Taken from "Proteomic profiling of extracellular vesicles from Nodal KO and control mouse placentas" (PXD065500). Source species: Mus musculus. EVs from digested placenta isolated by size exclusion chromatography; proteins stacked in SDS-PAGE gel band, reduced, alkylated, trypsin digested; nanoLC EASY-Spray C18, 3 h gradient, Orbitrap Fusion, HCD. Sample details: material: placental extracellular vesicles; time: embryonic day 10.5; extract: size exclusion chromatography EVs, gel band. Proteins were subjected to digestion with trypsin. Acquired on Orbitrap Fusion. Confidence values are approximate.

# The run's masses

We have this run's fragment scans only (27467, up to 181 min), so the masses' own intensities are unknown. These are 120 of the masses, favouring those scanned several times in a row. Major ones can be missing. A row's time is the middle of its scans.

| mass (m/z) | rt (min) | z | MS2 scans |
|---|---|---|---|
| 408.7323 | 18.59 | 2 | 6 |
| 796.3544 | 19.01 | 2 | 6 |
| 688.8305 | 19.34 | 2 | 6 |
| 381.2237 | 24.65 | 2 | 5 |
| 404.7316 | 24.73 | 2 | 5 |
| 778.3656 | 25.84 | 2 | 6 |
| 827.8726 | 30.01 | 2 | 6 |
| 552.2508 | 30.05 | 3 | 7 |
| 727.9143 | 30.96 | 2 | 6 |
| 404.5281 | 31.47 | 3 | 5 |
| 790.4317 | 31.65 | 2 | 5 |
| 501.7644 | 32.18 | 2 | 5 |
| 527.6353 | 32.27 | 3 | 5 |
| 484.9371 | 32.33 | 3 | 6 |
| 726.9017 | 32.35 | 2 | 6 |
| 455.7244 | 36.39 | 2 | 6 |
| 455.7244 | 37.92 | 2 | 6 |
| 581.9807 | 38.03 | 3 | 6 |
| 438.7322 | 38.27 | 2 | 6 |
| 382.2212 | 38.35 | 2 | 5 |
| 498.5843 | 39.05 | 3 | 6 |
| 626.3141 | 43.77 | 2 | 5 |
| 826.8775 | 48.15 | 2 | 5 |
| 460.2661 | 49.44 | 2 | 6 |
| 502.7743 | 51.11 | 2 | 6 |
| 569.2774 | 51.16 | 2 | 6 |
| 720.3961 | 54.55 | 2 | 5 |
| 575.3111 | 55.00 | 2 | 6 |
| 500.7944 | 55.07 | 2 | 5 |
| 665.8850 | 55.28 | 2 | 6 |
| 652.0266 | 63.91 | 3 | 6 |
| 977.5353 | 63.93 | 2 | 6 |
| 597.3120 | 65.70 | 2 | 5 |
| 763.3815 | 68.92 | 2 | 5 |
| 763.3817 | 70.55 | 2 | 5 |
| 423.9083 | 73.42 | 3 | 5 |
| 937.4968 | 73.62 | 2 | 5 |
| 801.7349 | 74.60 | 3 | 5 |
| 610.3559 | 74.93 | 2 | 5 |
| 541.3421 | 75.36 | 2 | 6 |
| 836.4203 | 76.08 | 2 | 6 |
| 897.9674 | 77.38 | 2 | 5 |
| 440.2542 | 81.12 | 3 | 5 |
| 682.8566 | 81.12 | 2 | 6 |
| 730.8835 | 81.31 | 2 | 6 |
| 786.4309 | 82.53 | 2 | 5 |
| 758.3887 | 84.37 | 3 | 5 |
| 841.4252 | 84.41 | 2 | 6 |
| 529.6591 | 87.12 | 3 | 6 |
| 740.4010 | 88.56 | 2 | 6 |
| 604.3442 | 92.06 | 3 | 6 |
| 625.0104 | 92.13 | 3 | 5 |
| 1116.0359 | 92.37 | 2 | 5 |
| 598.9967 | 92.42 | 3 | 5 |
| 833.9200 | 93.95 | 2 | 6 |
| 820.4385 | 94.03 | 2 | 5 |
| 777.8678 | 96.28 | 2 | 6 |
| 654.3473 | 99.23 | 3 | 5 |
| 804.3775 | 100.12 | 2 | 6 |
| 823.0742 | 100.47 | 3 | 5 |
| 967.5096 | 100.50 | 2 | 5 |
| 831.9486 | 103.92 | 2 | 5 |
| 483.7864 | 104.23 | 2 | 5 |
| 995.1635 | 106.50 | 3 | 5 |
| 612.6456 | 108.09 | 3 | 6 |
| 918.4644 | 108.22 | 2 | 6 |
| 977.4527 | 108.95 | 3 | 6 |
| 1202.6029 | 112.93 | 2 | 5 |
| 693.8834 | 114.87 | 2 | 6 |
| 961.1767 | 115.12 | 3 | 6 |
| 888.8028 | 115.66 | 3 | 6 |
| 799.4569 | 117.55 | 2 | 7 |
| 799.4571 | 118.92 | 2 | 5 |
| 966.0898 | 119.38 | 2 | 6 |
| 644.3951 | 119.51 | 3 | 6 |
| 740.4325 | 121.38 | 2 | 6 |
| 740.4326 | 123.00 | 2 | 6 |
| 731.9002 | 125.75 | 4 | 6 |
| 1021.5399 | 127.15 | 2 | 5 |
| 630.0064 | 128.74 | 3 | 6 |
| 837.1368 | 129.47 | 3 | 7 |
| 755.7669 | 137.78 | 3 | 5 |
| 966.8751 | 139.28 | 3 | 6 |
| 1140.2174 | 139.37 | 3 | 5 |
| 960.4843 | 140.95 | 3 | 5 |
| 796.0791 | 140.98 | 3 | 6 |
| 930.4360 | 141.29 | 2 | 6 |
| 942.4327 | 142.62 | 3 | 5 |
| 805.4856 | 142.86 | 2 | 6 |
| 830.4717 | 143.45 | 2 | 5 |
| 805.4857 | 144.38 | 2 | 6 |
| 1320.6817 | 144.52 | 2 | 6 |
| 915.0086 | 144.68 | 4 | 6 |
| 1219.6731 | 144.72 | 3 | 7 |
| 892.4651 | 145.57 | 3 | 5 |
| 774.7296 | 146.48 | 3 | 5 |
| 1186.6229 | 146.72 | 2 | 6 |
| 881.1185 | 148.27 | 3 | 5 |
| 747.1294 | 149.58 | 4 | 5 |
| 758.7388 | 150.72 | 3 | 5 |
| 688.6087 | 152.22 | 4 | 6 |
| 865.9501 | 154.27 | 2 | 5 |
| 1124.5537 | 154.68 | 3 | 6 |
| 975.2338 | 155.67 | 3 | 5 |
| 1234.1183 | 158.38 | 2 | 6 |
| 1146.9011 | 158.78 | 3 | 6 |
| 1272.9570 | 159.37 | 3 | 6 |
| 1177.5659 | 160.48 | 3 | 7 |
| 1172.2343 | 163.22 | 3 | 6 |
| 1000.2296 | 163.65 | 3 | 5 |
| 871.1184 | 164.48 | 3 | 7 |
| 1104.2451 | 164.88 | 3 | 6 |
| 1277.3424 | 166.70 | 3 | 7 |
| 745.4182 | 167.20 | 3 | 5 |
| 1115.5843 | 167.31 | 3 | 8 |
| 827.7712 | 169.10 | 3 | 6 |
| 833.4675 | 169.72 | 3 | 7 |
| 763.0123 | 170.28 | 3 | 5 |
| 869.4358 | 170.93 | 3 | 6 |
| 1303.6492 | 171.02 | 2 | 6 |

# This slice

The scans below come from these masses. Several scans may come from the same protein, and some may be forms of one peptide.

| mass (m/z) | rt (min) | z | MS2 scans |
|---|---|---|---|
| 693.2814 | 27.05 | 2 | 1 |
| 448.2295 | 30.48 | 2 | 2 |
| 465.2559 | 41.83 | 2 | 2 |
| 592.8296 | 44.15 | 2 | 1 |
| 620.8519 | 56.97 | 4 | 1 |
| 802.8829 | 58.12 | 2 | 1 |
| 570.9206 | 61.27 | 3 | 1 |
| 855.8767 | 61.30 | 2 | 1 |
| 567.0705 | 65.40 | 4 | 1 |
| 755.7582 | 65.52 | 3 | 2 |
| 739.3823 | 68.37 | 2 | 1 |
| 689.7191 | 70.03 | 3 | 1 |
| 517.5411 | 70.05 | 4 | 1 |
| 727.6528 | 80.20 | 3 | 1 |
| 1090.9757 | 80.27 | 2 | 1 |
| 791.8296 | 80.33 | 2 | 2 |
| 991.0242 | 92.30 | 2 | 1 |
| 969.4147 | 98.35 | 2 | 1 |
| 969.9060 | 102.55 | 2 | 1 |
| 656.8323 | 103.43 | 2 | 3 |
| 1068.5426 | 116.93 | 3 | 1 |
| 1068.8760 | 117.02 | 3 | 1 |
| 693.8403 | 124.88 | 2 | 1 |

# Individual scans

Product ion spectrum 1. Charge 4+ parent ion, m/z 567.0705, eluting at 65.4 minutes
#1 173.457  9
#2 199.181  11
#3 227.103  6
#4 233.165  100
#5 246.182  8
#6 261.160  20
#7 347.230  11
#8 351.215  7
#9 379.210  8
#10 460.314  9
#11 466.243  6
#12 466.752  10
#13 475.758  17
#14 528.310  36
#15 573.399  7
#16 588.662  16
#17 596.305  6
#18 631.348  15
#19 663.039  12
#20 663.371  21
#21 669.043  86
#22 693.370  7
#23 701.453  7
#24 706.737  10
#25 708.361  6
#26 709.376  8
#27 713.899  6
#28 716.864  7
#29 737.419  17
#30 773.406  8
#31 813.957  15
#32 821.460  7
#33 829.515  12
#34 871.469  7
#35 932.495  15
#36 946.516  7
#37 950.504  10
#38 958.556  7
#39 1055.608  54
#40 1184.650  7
Best candidate: FILGAHSINKEPEQQILTVK (prob. 99%)
Interpreted peaks:
y2 246.182
y3 347.230
y4 460.314
y5 573.399
y6 701.453
y7 829.515
y8 958.556
y9 1055.608
y9++ 528.310
y10 1184.650
y12++ 713.899
y14++ 813.957
y15+++ 588.662
y17++ 946.516
y17+++ 631.348
y18+++ 669.043
y19+++ 706.737
b2 261.160
a2 233.165
int EP 227.103
int LGAH 379.210
int PEQQI 596.305

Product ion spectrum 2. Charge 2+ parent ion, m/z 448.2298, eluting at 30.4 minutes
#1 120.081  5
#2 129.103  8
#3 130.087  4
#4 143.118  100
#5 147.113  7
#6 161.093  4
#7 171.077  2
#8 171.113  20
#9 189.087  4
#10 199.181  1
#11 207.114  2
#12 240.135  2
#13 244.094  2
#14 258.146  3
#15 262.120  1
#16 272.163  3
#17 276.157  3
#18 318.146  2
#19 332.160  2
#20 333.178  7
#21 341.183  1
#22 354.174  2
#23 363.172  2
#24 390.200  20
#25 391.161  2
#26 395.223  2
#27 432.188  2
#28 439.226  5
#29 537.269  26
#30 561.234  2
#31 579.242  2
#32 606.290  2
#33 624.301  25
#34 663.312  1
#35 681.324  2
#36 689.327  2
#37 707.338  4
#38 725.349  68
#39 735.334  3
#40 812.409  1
Best candidate: GITSFGGEK (prob. 99%)
Interpreted peaks:
y1 147.113
y2 276.157
y3 333.178
y4 390.200
y5 537.269
y6 624.301
y7 725.349
b2 171.113
b3 272.163
y1-H2O 129.103
y1-NH3 130.087
y2-H2O 258.146
y6-H2O 606.290
y7-H2O 707.338
y7-H2O++ 354.174
b4-H2O 341.183
a2 143.118
prec-H2O++ 439.226
int TS-CO 161.093
int TS-H2O 171.077
int TS 189.087
int GGE 244.094
int FGG 262.120
int FGGE 391.161
Imm-F 120.081

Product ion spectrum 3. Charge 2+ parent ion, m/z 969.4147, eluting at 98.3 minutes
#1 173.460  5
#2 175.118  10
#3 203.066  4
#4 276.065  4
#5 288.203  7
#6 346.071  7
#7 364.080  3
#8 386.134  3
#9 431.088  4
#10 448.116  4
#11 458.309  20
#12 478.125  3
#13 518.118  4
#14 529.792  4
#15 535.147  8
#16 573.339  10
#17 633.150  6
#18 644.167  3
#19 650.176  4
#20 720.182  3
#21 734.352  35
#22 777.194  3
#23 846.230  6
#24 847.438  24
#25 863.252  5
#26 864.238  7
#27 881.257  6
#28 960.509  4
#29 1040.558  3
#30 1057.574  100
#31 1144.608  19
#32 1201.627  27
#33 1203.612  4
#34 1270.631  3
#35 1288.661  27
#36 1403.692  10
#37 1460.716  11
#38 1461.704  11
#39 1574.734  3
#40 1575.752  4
Best candidate: DSC[+58.0055]NGDSGSPLLC[+58.0055]DGILR (prob. 90%)
Interpreted peaks:
y1 175.118
y2 288.203
y4 458.309
y5 573.339
y6 734.352
y7 847.438
y8 960.509
y9 1057.574
y10 1144.608
y11 1201.627
y12 1288.661
y13 1403.692
y14 1460.716
y15 1574.734
b2 203.066
b3 364.080
b4 478.125
b5 535.147
b6 650.176
b9 881.257
y9-NH3 1040.558
b3-H2O 346.071
b5-NH3 518.118
b6-NH3 633.150
b7-NH3 720.182
b8-NH3 777.194
b9-H2O 863.252
b9-NH3 864.238
int C[+58.0055]N 276.065
int C[+58.0055]NGD 448.116
y14 iso1 1461.704
y15 iso1 1575.752

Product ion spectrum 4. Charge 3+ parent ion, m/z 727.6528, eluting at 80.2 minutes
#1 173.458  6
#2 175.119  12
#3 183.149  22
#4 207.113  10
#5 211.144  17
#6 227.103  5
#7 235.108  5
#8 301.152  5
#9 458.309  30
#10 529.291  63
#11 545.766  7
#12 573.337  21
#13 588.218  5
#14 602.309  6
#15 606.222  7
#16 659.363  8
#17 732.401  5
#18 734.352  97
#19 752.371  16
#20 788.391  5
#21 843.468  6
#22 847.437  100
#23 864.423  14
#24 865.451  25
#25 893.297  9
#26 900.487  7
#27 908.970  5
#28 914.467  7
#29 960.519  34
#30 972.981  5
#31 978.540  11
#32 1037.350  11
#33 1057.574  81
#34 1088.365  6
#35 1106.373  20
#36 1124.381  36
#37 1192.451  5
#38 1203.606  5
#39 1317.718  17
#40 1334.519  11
Compared with scan 3, this peptide measures about 243.12 Da heavier. Recurring here: that scan's y1, y4, y5, y6, y7, y8 and y9. Moved by the same mass: that scan's b6 to 893.297 (b9 here), b9 to 1124.381 (b12 here).
Best candidate: GGKDSC[+58.0055]N[+0.9840]GDSGSPLLC[+58.0055]DGILR (prob. 85%)
Interpreted peaks:
y1 175.119
y4 458.309
y5 573.337
y6 734.352
y7 847.437
y8 960.519
y9 1057.574
y9++ 529.291
b6 606.222
b9 893.297
b11 1037.350
b12 1124.381
b14 1334.519
b12-H2O 1106.373
int PL-CO 183.149
int PL 211.144
int GKD 301.152

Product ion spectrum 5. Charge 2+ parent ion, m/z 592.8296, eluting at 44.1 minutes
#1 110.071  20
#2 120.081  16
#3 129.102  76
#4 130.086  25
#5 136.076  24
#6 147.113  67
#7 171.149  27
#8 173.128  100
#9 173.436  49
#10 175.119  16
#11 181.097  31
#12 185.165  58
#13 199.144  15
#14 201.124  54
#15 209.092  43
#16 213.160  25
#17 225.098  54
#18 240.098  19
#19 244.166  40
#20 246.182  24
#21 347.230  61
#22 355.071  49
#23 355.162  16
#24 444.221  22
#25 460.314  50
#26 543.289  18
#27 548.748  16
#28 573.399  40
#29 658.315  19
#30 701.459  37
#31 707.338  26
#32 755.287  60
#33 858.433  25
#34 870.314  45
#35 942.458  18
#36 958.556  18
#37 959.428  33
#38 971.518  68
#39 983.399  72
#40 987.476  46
Against scan 1, this peptide measures about 1080.61 Da lighter. Shared peaks include that scan's y2, y3, y4, y5, y6 and y8.
Best candidate: EPEQQILTVK (prob. 99%)
Interpreted peaks:
y1 147.113
y2 246.182
y3 347.230
y4 460.314
y5 573.399
y6 701.459
y8 958.556
y1-H2O 129.102
y1-NH3 130.086
b2-H2O 209.092
b6-H2O 707.338
int PEQ 355.162

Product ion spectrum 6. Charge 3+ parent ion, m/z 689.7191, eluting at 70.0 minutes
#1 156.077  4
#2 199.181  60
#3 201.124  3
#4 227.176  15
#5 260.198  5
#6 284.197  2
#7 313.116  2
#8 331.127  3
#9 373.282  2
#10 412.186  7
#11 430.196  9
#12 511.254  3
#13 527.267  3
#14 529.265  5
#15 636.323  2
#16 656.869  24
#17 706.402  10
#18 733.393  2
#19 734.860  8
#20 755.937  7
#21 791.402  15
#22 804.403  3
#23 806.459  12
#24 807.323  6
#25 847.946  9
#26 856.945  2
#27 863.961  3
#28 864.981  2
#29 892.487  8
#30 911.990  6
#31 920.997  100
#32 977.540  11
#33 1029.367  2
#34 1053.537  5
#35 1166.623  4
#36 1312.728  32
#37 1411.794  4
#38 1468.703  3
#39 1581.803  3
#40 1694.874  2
Best candidate: IIGGDTVVPHSRPYMALLK (prob. 99%)
Interpreted peaks:
y2 260.198
y3 373.282
y11 1312.728
y11++ 656.869
y12 1411.794
y12++ 706.402
y13++ 755.937
y14++ 806.459
y16++ 892.487
y17++ 920.997
y18++ 977.540
b2 227.176
b3 284.197
b16 1694.874
b16++ 847.946
y17-H2O++ 911.990
a2 199.181
int TV 201.124
int GGDT 331.127

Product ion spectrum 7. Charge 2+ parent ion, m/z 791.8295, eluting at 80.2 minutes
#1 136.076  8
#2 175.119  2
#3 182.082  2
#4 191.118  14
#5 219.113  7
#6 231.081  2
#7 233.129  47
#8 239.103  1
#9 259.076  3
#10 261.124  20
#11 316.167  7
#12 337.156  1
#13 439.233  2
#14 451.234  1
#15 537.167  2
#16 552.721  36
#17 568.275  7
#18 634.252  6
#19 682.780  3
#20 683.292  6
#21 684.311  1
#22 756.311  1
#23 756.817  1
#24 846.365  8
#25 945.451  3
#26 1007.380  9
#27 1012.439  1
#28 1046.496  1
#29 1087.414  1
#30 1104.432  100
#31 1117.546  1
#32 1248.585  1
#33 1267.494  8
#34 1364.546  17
Best candidate: AFPYPC[+58.0055]YDEYTR (prob. 90%)
Interpreted peaks:
y1 175.119
y3 439.233
y4 568.275
y5 683.292
y6 846.365
y7 1007.380
y8 1104.432
y8++ 552.721
y9 1267.494
y9++ 634.252
y10 1364.546
y10++ 682.780
y11++ 756.311
b2 219.113
b3 316.167
y8-NH3 1087.414
a2 191.118
int PC[+58.0055]-CO 231.081
int PY-CO 233.129
int PC[+58.0055] 259.076
int PY 261.124
int PC[+58.0055]YD 537.167
Imm-Y 136.076
y11++ iso1 756.817

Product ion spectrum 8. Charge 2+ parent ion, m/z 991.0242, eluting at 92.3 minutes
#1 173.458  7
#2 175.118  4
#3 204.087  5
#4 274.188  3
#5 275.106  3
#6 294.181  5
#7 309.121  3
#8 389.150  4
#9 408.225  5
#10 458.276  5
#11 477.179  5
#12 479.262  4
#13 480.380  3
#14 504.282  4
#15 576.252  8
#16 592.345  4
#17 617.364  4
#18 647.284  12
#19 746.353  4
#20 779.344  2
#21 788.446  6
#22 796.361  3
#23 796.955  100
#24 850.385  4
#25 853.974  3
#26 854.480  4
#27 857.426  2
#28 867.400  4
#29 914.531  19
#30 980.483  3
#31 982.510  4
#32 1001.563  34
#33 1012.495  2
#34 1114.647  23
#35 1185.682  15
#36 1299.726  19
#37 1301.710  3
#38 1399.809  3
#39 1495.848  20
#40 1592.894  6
Best candidate: LC[+58.0055]NPPVNAISPTVITEVR (prob. 90%)
Interpreted peaks:
y1 175.118
y2 274.188
y4 504.282
y5 617.364
y8 914.531
y9 1001.563
y10 1114.647
y11 1185.682
y12 1299.726
y14 1495.848
y15 1592.894
y15++ 796.955
y16++ 853.974
b2 275.106
b3 389.150
b7 796.361
b8 867.400
b9 980.483
y15-NH3++ 788.446
b7-NH3 779.344
b8-NH3 850.385
prec-NH3++ 982.510
int PPV 294.181
int NPPV 408.225
int PPVNA 479.262
int PPVNAI 592.345
y16++ iso1 854.480

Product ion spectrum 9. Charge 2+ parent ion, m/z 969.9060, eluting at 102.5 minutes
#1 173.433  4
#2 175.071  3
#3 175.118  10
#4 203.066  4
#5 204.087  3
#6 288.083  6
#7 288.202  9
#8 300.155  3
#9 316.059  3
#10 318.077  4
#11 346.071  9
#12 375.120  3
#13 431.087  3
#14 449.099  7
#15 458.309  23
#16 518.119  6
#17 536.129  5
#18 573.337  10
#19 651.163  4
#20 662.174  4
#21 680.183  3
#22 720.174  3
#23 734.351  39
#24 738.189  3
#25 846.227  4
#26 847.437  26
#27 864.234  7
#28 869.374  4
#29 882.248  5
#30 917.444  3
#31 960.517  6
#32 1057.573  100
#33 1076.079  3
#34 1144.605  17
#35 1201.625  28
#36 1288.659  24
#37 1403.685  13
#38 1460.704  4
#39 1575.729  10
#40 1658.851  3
Relative to scan 3, the neutral mass is about 0.98 Da heavier. Shared peaks include scan 3's y7, y8, y9, y10, y11, y12, y13 and y14. Shifted by that mass: scan 3's b5 to 536.129, b6 to 651.163, b9 to 882.248, y15 to 1575.729.
Best candidate: DSC[+58.0055]N[+0.9840]GDSGSPLLC[+58.0055]DGILR (prob. 90%)
Interpreted peaks:
y1 175.118
y2 288.202
y4 458.309
y5 573.337
y6 734.351
y7 847.437
y8 960.517
y9 1057.573
y10 1144.605
y11 1201.625
y12 1288.659
y13 1403.685
y14 1460.704
y15 1575.729
b2 203.066
b5 536.129
b6 651.163
b7 738.189
b9 882.248
b3-H2O 346.071
b5-H2O 518.119
b7-H2O 720.174
b9-H2O 864.234
a2 175.071
int N[+0.9840]GD 288.083
int N[+0.9840]GDS 375.120
int C[+58.0055]N[+0.9840]GD 449.099

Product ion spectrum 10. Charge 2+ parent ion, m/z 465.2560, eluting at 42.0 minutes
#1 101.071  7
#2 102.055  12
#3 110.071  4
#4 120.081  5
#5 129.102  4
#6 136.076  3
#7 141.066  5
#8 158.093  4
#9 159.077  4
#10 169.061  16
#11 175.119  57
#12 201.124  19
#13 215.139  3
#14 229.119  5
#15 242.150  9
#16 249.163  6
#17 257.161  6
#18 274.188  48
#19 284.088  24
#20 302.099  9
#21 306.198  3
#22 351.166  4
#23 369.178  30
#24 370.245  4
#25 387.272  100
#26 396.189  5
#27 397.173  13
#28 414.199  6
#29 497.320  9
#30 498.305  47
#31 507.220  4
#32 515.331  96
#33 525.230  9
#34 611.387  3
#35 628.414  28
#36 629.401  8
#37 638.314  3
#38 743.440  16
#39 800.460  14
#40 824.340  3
Best candidate: EGDLQLVR (prob. 99%)
Interpreted peaks:
y1 175.119
y2 274.188
y3 387.272
y4 515.331
y5 628.414
y6 743.440
y7 800.460
b3 302.099
y1-NH3 158.093
y2-NH3 257.161
y3-NH3 370.245
y4-H2O 497.320
y4-NH3 498.305
y5-NH3 611.387
y5-NH3++ 306.198
b2-H2O 169.061
b3-H2O 284.088
b4-H2O 397.173
b5-H2O 525.230
b6-H2O 638.314
a1 102.055
a2 159.077
int DL-CO 201.124
int DL 229.119
int LQ 242.150
int GDLQ 414.199
Imm-Q 101.071

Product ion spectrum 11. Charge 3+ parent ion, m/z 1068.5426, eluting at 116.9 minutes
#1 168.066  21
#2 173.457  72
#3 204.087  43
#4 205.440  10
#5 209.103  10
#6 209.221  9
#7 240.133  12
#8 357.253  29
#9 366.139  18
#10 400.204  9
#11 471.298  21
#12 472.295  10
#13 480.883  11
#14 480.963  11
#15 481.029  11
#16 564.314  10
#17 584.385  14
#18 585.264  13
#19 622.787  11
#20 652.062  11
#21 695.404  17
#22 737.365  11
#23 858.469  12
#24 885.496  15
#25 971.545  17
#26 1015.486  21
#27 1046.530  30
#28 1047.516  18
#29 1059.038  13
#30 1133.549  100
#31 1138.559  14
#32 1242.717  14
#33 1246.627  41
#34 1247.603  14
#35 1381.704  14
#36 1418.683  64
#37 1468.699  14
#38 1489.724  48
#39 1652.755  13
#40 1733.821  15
Best candidate: EKNPLLYLTGIQTDQAGDISC[+58.0055]TAEINPLK (prob. 90%)
Interpreted peaks:
y3 357.253
y4 471.298
y5 584.385
y8 885.496
y9 1046.530
y10 1133.549
y11 1246.627
y13 1418.683
y14 1489.724
b6 695.404
b7 858.469
b8 971.545
b11 1242.717
b2-H2O 240.133
b5-H2O 564.314
y4 iso1 472.295
y9 iso1 1047.516

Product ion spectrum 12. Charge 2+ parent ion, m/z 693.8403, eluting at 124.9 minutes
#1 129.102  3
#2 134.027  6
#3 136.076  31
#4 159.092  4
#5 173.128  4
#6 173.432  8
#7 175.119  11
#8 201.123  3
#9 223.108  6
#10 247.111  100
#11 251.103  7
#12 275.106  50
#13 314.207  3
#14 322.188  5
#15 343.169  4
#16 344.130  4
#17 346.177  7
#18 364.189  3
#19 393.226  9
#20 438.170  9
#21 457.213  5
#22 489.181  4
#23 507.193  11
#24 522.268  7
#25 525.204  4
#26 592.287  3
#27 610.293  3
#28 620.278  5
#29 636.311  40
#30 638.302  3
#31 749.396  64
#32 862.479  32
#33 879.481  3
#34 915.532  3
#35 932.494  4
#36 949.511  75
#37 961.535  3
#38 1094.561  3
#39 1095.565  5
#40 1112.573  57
Best candidate: C[+58.0055]LYSLINEAFR (prob. 90%)
Interpreted peaks:
y1 175.119
y2 322.188
y3 393.226
y4 522.268
y5 636.311
y6 749.396
y7 862.479
y8 949.511
y9 1112.573
b2 275.106
b3 438.170
b4 525.204
y8-NH3 932.494
y9-H2O 1094.561
b4-H2O 507.193
b5-H2O 620.278
a1 134.027
a2 247.111
int SL-CO 173.128
int SL 201.123
int YS-CO 223.108
int YS 251.103
int SLI 314.207
int LYS-H2O 346.177
int LYS 364.189
Imm-Y 136.076

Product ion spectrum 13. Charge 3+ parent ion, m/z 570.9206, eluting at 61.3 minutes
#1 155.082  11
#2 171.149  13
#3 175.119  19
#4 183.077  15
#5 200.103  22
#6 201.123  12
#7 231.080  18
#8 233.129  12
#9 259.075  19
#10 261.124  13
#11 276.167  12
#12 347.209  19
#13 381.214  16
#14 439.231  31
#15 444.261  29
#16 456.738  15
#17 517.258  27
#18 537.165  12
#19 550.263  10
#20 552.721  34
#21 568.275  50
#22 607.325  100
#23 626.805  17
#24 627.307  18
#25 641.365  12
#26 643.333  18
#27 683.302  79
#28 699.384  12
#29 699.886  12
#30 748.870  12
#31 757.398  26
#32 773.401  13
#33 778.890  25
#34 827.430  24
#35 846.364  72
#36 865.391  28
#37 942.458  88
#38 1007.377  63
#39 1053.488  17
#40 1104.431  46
Compared with scan 7, this peptide measures about 128.10 Da heavier. The peaks in common include scan 7's y1, y3, y4, y5, y6, y7, y8 and y8++. Moved by the same mass: scan 7's b2 to 347.209 (b3 here), b3 to 444.261 (b4 here).
Best candidate: KAFPYPC[+58.0055]YDEYTR (prob. 90%)
Interpreted peaks:
y1 175.119
y2 276.167
y3 439.231
y4 568.275
y5 683.302
y6 846.364
y7 1007.377
y8 1104.431
y8++ 552.721
b3 347.209
b4 444.261
b5 607.325
b7 865.391
y4-H2O 550.263
int PC[+58.0055]-CO 231.080
int PY-CO 233.129
int PC[+58.0055] 259.075
int PY 261.124
int PC[+58.0055]YD 537.165

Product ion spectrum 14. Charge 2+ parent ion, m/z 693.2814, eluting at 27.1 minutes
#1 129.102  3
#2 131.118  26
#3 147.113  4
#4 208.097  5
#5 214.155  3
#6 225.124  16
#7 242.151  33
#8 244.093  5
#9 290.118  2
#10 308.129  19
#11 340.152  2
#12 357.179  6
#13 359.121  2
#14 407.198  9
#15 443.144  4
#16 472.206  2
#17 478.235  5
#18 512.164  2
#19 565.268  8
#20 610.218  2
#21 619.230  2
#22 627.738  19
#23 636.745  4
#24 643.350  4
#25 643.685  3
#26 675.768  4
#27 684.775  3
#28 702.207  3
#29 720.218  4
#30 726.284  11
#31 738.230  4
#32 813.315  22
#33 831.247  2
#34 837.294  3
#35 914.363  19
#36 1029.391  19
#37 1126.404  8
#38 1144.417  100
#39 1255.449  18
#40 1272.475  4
Best candidate: LQDDTSC[+58.0055]SAVC[+58.0055]K (prob. 90%)
Interpreted peaks:
y1 147.113
y2 308.129
y3 407.198
y4 478.235
y5 565.268
y6 726.284
y7 813.315
y8 914.363
y9 1029.391
y10 1144.417
y11 1272.475
y11++ 636.745
b2 242.151
b3 357.179
b4 472.206
y1-H2O 129.102
y2-H2O 290.118
y10-H2O 1126.404
y11-NH3 1255.449
y11-H2O++ 627.738
b2-NH3 225.124
b3-NH3 340.152
a2 214.155
prec-NH3++ 684.775
int QD 244.093
int QDD 359.121

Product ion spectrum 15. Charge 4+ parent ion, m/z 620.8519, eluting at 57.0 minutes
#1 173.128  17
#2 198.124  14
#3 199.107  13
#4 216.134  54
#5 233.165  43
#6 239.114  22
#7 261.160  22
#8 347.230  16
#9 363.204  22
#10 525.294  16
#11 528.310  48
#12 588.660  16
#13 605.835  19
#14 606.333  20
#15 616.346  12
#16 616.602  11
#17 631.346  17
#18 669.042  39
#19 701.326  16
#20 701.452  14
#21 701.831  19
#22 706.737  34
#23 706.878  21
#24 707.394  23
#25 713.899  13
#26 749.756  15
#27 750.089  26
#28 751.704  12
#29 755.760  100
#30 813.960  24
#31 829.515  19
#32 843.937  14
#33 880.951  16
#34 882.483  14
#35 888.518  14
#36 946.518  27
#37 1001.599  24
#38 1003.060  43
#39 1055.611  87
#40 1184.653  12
Against scan 1, the neutral mass is about 215.13 Da heavier. Shared peaks include scan 1's y10, y12++, y14++, y15+++, y17++, y17+++, y18+++ and y19+++.
Best candidate: SKFILGAHSINKEPEQQILTVK (prob. 99%)
Interpreted peaks:
y3 347.230
y6 701.452
y7 829.515
y9 1055.611
y9++ 528.310
y10 1184.653
y12++ 713.899
y14++ 813.960
y15++ 882.483
y15+++ 588.660
y17++ 946.518
y17+++ 631.346
y18++ 1003.060
y18+++ 669.042
y19+++ 706.737
y20+++ 755.760
b2 216.134
b3 363.204
b2-H2O 198.124
b2-NH3 199.107
prec-H2O++++ 616.346
prec-NH3++++ 616.602
int FI-CO 233.165
int FI 261.160

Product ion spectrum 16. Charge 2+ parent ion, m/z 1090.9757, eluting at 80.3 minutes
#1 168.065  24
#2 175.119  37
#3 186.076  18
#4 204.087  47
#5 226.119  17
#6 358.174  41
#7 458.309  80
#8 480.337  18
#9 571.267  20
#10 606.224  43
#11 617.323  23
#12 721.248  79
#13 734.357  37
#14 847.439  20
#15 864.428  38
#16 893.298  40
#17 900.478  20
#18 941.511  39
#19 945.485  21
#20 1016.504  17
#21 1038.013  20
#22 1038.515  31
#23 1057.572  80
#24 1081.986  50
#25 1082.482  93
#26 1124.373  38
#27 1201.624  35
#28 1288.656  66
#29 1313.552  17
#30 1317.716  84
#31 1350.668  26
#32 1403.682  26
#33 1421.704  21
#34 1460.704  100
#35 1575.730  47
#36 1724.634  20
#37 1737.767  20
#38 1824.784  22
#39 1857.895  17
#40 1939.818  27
Best candidate: GGKDSC[+58.0055]N[+0.9840]GDSGSPLLC[+58.0055]DGILR (prob. 40%)
Interpreted peaks:
y1 175.119
y4 458.309
y6 734.357
y7 847.439
y9 1057.572
y11 1201.624
y12 1288.656
y13 1403.682
y14 1460.704
y15 1575.730
b4 358.174
b6 606.224
b7 721.248
b9 893.298
b12 1124.373
b3-NH3 226.119
prec-H2O++ 1081.986
prec-H2O++ iso1 1082.482

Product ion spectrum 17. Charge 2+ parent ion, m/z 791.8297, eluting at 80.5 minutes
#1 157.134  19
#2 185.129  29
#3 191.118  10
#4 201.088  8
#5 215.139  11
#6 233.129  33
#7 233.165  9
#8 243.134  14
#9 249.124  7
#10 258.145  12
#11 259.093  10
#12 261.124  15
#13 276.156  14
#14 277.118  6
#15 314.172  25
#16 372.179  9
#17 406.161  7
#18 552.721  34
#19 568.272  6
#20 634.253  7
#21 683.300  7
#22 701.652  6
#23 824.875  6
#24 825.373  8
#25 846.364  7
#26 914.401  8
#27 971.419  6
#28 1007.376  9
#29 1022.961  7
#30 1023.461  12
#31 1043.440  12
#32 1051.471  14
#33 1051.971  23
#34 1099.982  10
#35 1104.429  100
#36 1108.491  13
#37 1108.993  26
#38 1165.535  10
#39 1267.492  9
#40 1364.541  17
Same precursor as scan 7 and at about the same time. Shared peaks include scan 7's y5, y6, y7, y8, y8++, y9, y9++ and y10.
Best candidate: AFPYPC[+58.0055]YDEYTR (prob. 90%)
Interpreted peaks:
y4 568.272
y5 683.300
y6 846.364
y7 1007.376
y8 1104.429
y8++ 552.721
y9 1267.492
y9++ 634.253
y10 1364.541
a2 191.118

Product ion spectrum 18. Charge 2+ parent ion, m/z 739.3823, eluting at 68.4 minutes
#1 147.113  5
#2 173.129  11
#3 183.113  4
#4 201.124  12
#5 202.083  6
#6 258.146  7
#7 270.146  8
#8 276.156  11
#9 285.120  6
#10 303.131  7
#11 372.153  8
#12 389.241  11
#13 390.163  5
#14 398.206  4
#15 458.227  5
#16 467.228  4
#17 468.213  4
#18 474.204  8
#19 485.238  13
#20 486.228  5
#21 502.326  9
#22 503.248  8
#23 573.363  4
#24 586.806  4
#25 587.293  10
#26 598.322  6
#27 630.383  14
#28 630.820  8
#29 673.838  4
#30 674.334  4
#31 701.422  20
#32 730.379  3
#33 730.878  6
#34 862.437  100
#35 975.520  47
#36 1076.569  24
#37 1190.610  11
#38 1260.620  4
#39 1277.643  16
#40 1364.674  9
Best candidate: LSSNTIC[+58.0055]AGALIEK (prob. 90%)
Interpreted peaks:
y1 147.113
y2 276.156
y3 389.241
y4 502.326
y5 573.363
y6 630.383
y7 701.422
y8 862.437
y9 975.520
y10 1076.569
y11 1190.610
y12 1277.643
y13 1364.674
b2 201.124
b5 503.248
y2-H2O 258.146
y11-H2O++ 586.806
y11-NH3++ 587.293
y12-NH3 1260.620
y13-H2O++ 673.838
y13-NH3++ 674.334
b2-H2O 183.113
b3-H2O 270.146
b5-H2O 485.238
b6-H2O 598.322
a2 173.129
prec-H2O++ 730.379
prec-NH3++ 730.878
int SN 202.083
int SNT-H2O 285.120
int SNT 303.131
int SSNT 390.163

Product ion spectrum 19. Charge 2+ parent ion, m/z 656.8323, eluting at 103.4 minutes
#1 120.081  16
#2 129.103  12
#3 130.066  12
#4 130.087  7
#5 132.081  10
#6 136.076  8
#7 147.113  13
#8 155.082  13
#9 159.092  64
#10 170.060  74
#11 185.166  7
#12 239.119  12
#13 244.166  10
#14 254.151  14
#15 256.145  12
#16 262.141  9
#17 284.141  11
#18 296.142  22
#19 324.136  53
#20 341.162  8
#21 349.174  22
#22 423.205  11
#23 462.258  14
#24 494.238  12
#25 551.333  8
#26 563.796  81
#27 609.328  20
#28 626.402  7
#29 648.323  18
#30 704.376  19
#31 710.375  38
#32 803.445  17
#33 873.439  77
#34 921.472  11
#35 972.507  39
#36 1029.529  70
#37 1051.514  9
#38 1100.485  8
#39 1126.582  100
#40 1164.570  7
Best candidate: WPGVYTFLSDK (prob. 99%)
Interpreted peaks:
y1 147.113
y2 262.141
y3 349.174
y4 462.258
y5 609.328
y6 710.375
y7 873.439
y8 972.507
y9 1029.529
y10 1126.582
y10++ 563.796
b2 284.141
b3 341.162
y1-H2O 129.103
y1-NH3 130.087
a2 256.145
prec-NH3++ 648.323
int PG 155.082
int PGV 254.151
Imm-F 120.081
Imm-Y 136.076
Imm-W 159.092

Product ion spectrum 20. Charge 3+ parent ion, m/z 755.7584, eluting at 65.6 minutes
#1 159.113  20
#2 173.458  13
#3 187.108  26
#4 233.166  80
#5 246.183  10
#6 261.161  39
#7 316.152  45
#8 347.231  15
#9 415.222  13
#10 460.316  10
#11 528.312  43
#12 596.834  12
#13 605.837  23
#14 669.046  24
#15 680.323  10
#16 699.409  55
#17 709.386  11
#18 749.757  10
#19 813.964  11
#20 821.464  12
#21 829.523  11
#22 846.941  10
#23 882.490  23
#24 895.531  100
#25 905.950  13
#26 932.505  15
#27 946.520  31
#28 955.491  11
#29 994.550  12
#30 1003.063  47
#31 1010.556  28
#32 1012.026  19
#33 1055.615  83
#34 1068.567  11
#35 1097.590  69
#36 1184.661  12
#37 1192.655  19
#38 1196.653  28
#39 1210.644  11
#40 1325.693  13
Same neutral mass as scan 1, at another charge and at about the same time. Shared peaks include that scan's y4, y7, y9, y9++, y10, y14++, y17++ and y18+++.
Best candidate: FILGAHSINKEPEQQILTVK (prob. 99%)
Interpreted peaks:
y2 246.183
y3 347.231
y4 460.316
y7 829.523
y9 1055.615
y9++ 528.312
y10 1184.661
y14++ 813.964
y15++ 882.490
y17++ 946.520
y18++ 1003.063
y18+++ 669.046
b2 261.161
b11++ 605.837
b15++ 846.941
b18++ 1010.556
y18-NH3++ 994.550
b8-H2O 821.464
b11-H2O 1192.655
b11-H2O++ 596.834
a2 233.166
prec-H2O+++ 749.757
int PEQQIL 709.386
Probable co-eluting peptide: SVEVSDPVPAGDLVK, 2+, precursor 756.40. Ions: b2 187.108, b3 316.152, b4 415.222, y7 699.409, y9 895.531, y11 1097.590, y12 1196.653, y13 1325.693

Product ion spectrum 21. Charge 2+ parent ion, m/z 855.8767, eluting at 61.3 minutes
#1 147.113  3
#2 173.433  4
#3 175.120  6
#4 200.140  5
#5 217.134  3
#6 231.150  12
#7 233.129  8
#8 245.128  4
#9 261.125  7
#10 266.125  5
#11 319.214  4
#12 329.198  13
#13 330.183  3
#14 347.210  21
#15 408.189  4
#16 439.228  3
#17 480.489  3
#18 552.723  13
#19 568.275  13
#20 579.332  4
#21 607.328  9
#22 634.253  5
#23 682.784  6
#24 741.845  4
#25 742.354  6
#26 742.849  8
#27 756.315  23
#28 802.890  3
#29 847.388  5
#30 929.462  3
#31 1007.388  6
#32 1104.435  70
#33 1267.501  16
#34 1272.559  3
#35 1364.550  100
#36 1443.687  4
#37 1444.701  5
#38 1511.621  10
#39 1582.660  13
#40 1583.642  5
Same neutral mass as scan 13, in a different charge state and at about the same time. Shared peaks include that scan's b3, b5, y1, y3, y4, y7, y8 and y8++.
Best candidate: KAFPYPC[+58.0055]YDEYTR (prob. 90%)
Interpreted peaks:
y1 175.120
y3 439.228
y4 568.275
y7 1007.388
y8 1104.435
y8++ 552.723
y9 1267.501
y9++ 634.253
y10 1364.550
y10++ 682.784
y11 1511.621
y11++ 756.315
y12 1582.660
b2 200.140
b3 347.210
b5 607.328
b3-H2O 329.198
b3-NH3 330.183
a3 319.214
a5 579.332
int FP-CO 217.134
int PY-CO 233.129
int FP 245.128
int PY 261.125
int FPY 408.189
y12 iso1 1583.642

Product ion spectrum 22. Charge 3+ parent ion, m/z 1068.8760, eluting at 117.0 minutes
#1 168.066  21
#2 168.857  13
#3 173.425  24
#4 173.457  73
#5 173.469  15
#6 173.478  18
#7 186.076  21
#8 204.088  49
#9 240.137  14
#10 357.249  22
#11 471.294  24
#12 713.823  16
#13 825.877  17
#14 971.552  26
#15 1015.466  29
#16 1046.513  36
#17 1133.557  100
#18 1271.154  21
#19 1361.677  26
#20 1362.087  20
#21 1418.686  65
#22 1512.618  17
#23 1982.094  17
Best candidate: EKNPLLYLTGIQTDQAGDISC[+58.0055]TAEINPLK as its M+1 isotope (prob. 90%)
Interpreted peaks:
y3 357.249
y4 471.294
y9 1046.513
y10 1133.557
y12 1361.677
y13 1418.686
b8 971.552
b2-H2O 240.137

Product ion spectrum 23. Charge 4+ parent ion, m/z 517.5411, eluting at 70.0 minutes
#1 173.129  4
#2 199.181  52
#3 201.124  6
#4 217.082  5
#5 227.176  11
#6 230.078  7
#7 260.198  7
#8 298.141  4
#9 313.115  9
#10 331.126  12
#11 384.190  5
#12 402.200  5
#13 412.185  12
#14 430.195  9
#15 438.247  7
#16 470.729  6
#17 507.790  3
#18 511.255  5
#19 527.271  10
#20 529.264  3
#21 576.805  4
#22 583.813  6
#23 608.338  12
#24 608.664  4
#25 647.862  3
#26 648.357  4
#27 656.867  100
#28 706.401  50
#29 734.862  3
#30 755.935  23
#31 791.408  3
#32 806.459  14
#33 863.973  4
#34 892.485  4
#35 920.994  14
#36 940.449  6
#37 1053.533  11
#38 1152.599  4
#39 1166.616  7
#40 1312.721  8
Same neutral mass as scan 6, at another charge and at about the same time. Shared peaks include that scan's y2, y11, y11++, y12++, y13++, y14++, y16++ and y17++.
Best candidate: IIGGDTVVPHSRPYMALLK (prob. 99%)
Interpreted peaks:
y2 260.198
y10++ 608.338
y11 1312.721
y11++ 656.867
y11+++ 438.247
y12++ 706.401
y13++ 755.935
y14++ 806.459
y15++ 863.973
y16++ 892.485
y17++ 920.994
b2 227.176
y11-H2O++ 647.862
y11-NH3++ 648.357
a2 199.181
int TV-CO 173.129
int TV 201.124
int DT 217.082
int GGD 230.078
int GGDT 331.126

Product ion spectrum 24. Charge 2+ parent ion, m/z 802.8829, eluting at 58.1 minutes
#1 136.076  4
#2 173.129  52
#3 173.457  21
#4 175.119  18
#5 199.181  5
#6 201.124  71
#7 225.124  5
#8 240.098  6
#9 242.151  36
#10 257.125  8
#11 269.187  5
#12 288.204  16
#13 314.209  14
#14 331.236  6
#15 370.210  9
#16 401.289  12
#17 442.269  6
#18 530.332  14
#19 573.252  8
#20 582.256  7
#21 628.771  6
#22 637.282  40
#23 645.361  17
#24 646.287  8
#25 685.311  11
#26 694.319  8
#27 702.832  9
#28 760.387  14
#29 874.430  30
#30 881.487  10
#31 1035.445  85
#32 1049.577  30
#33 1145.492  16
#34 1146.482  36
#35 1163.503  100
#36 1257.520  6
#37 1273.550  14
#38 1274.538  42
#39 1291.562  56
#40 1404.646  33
Best candidate: TVIQQC[+58.0055]NDDEILR (prob. 90%)
Interpreted peaks:
y1 175.119
y2 288.204
y3 401.289
y4 530.332
y5 645.361
y6 760.387
y7 874.430
y8 1035.445
y9 1163.503
y9++ 582.256
y10 1291.562
y10++ 646.287
y11 1404.646
y11++ 702.832
b2 201.124
b3 314.209
b4 442.269
y9-H2O 1145.492
y9-NH3 1146.482
y9-H2O++ 573.252
y10-H2O 1273.550
y10-NH3 1274.538
y10-H2O++ 637.282
y11-NH3++ 694.319
a2 173.129
int IQ 242.151
int QQ 257.125
int IQQ 370.210

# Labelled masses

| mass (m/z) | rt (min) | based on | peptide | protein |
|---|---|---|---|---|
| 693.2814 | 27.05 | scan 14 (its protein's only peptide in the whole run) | LQDDTSC[+58.0055]SAVC[+58.0055]K | Tspan31 (rests on one peptide) |
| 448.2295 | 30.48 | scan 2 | GITSFGGEK | Gzma |
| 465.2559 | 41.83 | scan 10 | EGDLQLVR | Gzma |
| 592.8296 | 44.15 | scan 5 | EPEQQILTVK | Gzma |
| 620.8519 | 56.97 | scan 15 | SKFILGAHSINKEPEQQILTVK | Gzma |
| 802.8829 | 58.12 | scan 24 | TVIQQC[+58.0055]NDDEILR | Itga2 |
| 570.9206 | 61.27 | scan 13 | KAFPYPC[+58.0055]YDEYTR | Gzma |
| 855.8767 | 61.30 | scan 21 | KAFPYPC[+58.0055]YDEYTR | Gzma |
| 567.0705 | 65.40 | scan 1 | FILGAHSINKEPEQQILTVK | Gzma |
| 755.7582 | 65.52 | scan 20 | FILGAHSINKEPEQQILTVK | Gzma |
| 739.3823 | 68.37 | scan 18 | LSSNTIC[+58.0055]AGALIEK | Gzma |
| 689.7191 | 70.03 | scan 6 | IIGGDTVVPHSRPYMALLK | Gzma |
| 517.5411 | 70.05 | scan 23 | IIGGDTVVPHSRPYMALLK | Gzma |
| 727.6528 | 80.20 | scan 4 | GGKDSC[+58.0055]N[+0.9840]GDSGSPLLC[+58.0055]DGILR | Gzma |
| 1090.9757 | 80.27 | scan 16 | GGKDSC[+58.0055]N[+0.9840]GDSGSPLLC[+58.0055]DGILR (only a guess) | Gzma, if the peptide is right |
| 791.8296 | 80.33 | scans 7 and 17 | AFPYPC[+58.0055]YDEYTR | Gzma |
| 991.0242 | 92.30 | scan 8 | LC[+58.0055]NPPVNAISPTVITEVR | Ehhadh |
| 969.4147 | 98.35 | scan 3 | DSC[+58.0055]NGDSGSPLLC[+58.0055]DGILR | Gzma |
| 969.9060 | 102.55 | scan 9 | DSC[+58.0055]N[+0.9840]GDSGSPLLC[+58.0055]DGILR | Gzma |
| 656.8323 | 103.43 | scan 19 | WPGVYTFLSDK | Gzma |
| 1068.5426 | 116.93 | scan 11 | EKNPLLYLTGIQTDQAGDISC[+58.0055]TAEINPLK | Itga2 |
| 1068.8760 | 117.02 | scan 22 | EKNPLLYLTGIQTDQAGDISC[+58.0055]TAEINPLK as its M+1 isotope | Itga2 |
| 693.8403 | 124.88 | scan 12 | C[+58.0055]LYSLINEAFR | Ehhadh |

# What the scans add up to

- Scans 1, 2, 3, 4, 5, 6, 7, 9, 10, 13, 15, 17, 18, 19, 20, 21 and 23: 12 peptides of Granzyme A (Gzma, P11032). These scans cover residues 29-61, 76-118, 202-231 and 237-247 of its 260 residues. Scan 16 may belong here too.
- Scans 8 and 12: 2 peptides of Peroxisomal bifunctional enzyme (Ehhadh, Q9DBM2). These scans cover residues 16-33 and 618-628 of its 718 residues.
- Scans 11, 22 and 24: 2 peptides of Integrin alpha-2 (Itga2, Q62469). These scans cover residues 291-303 and 996-1024 of its 1178 residues.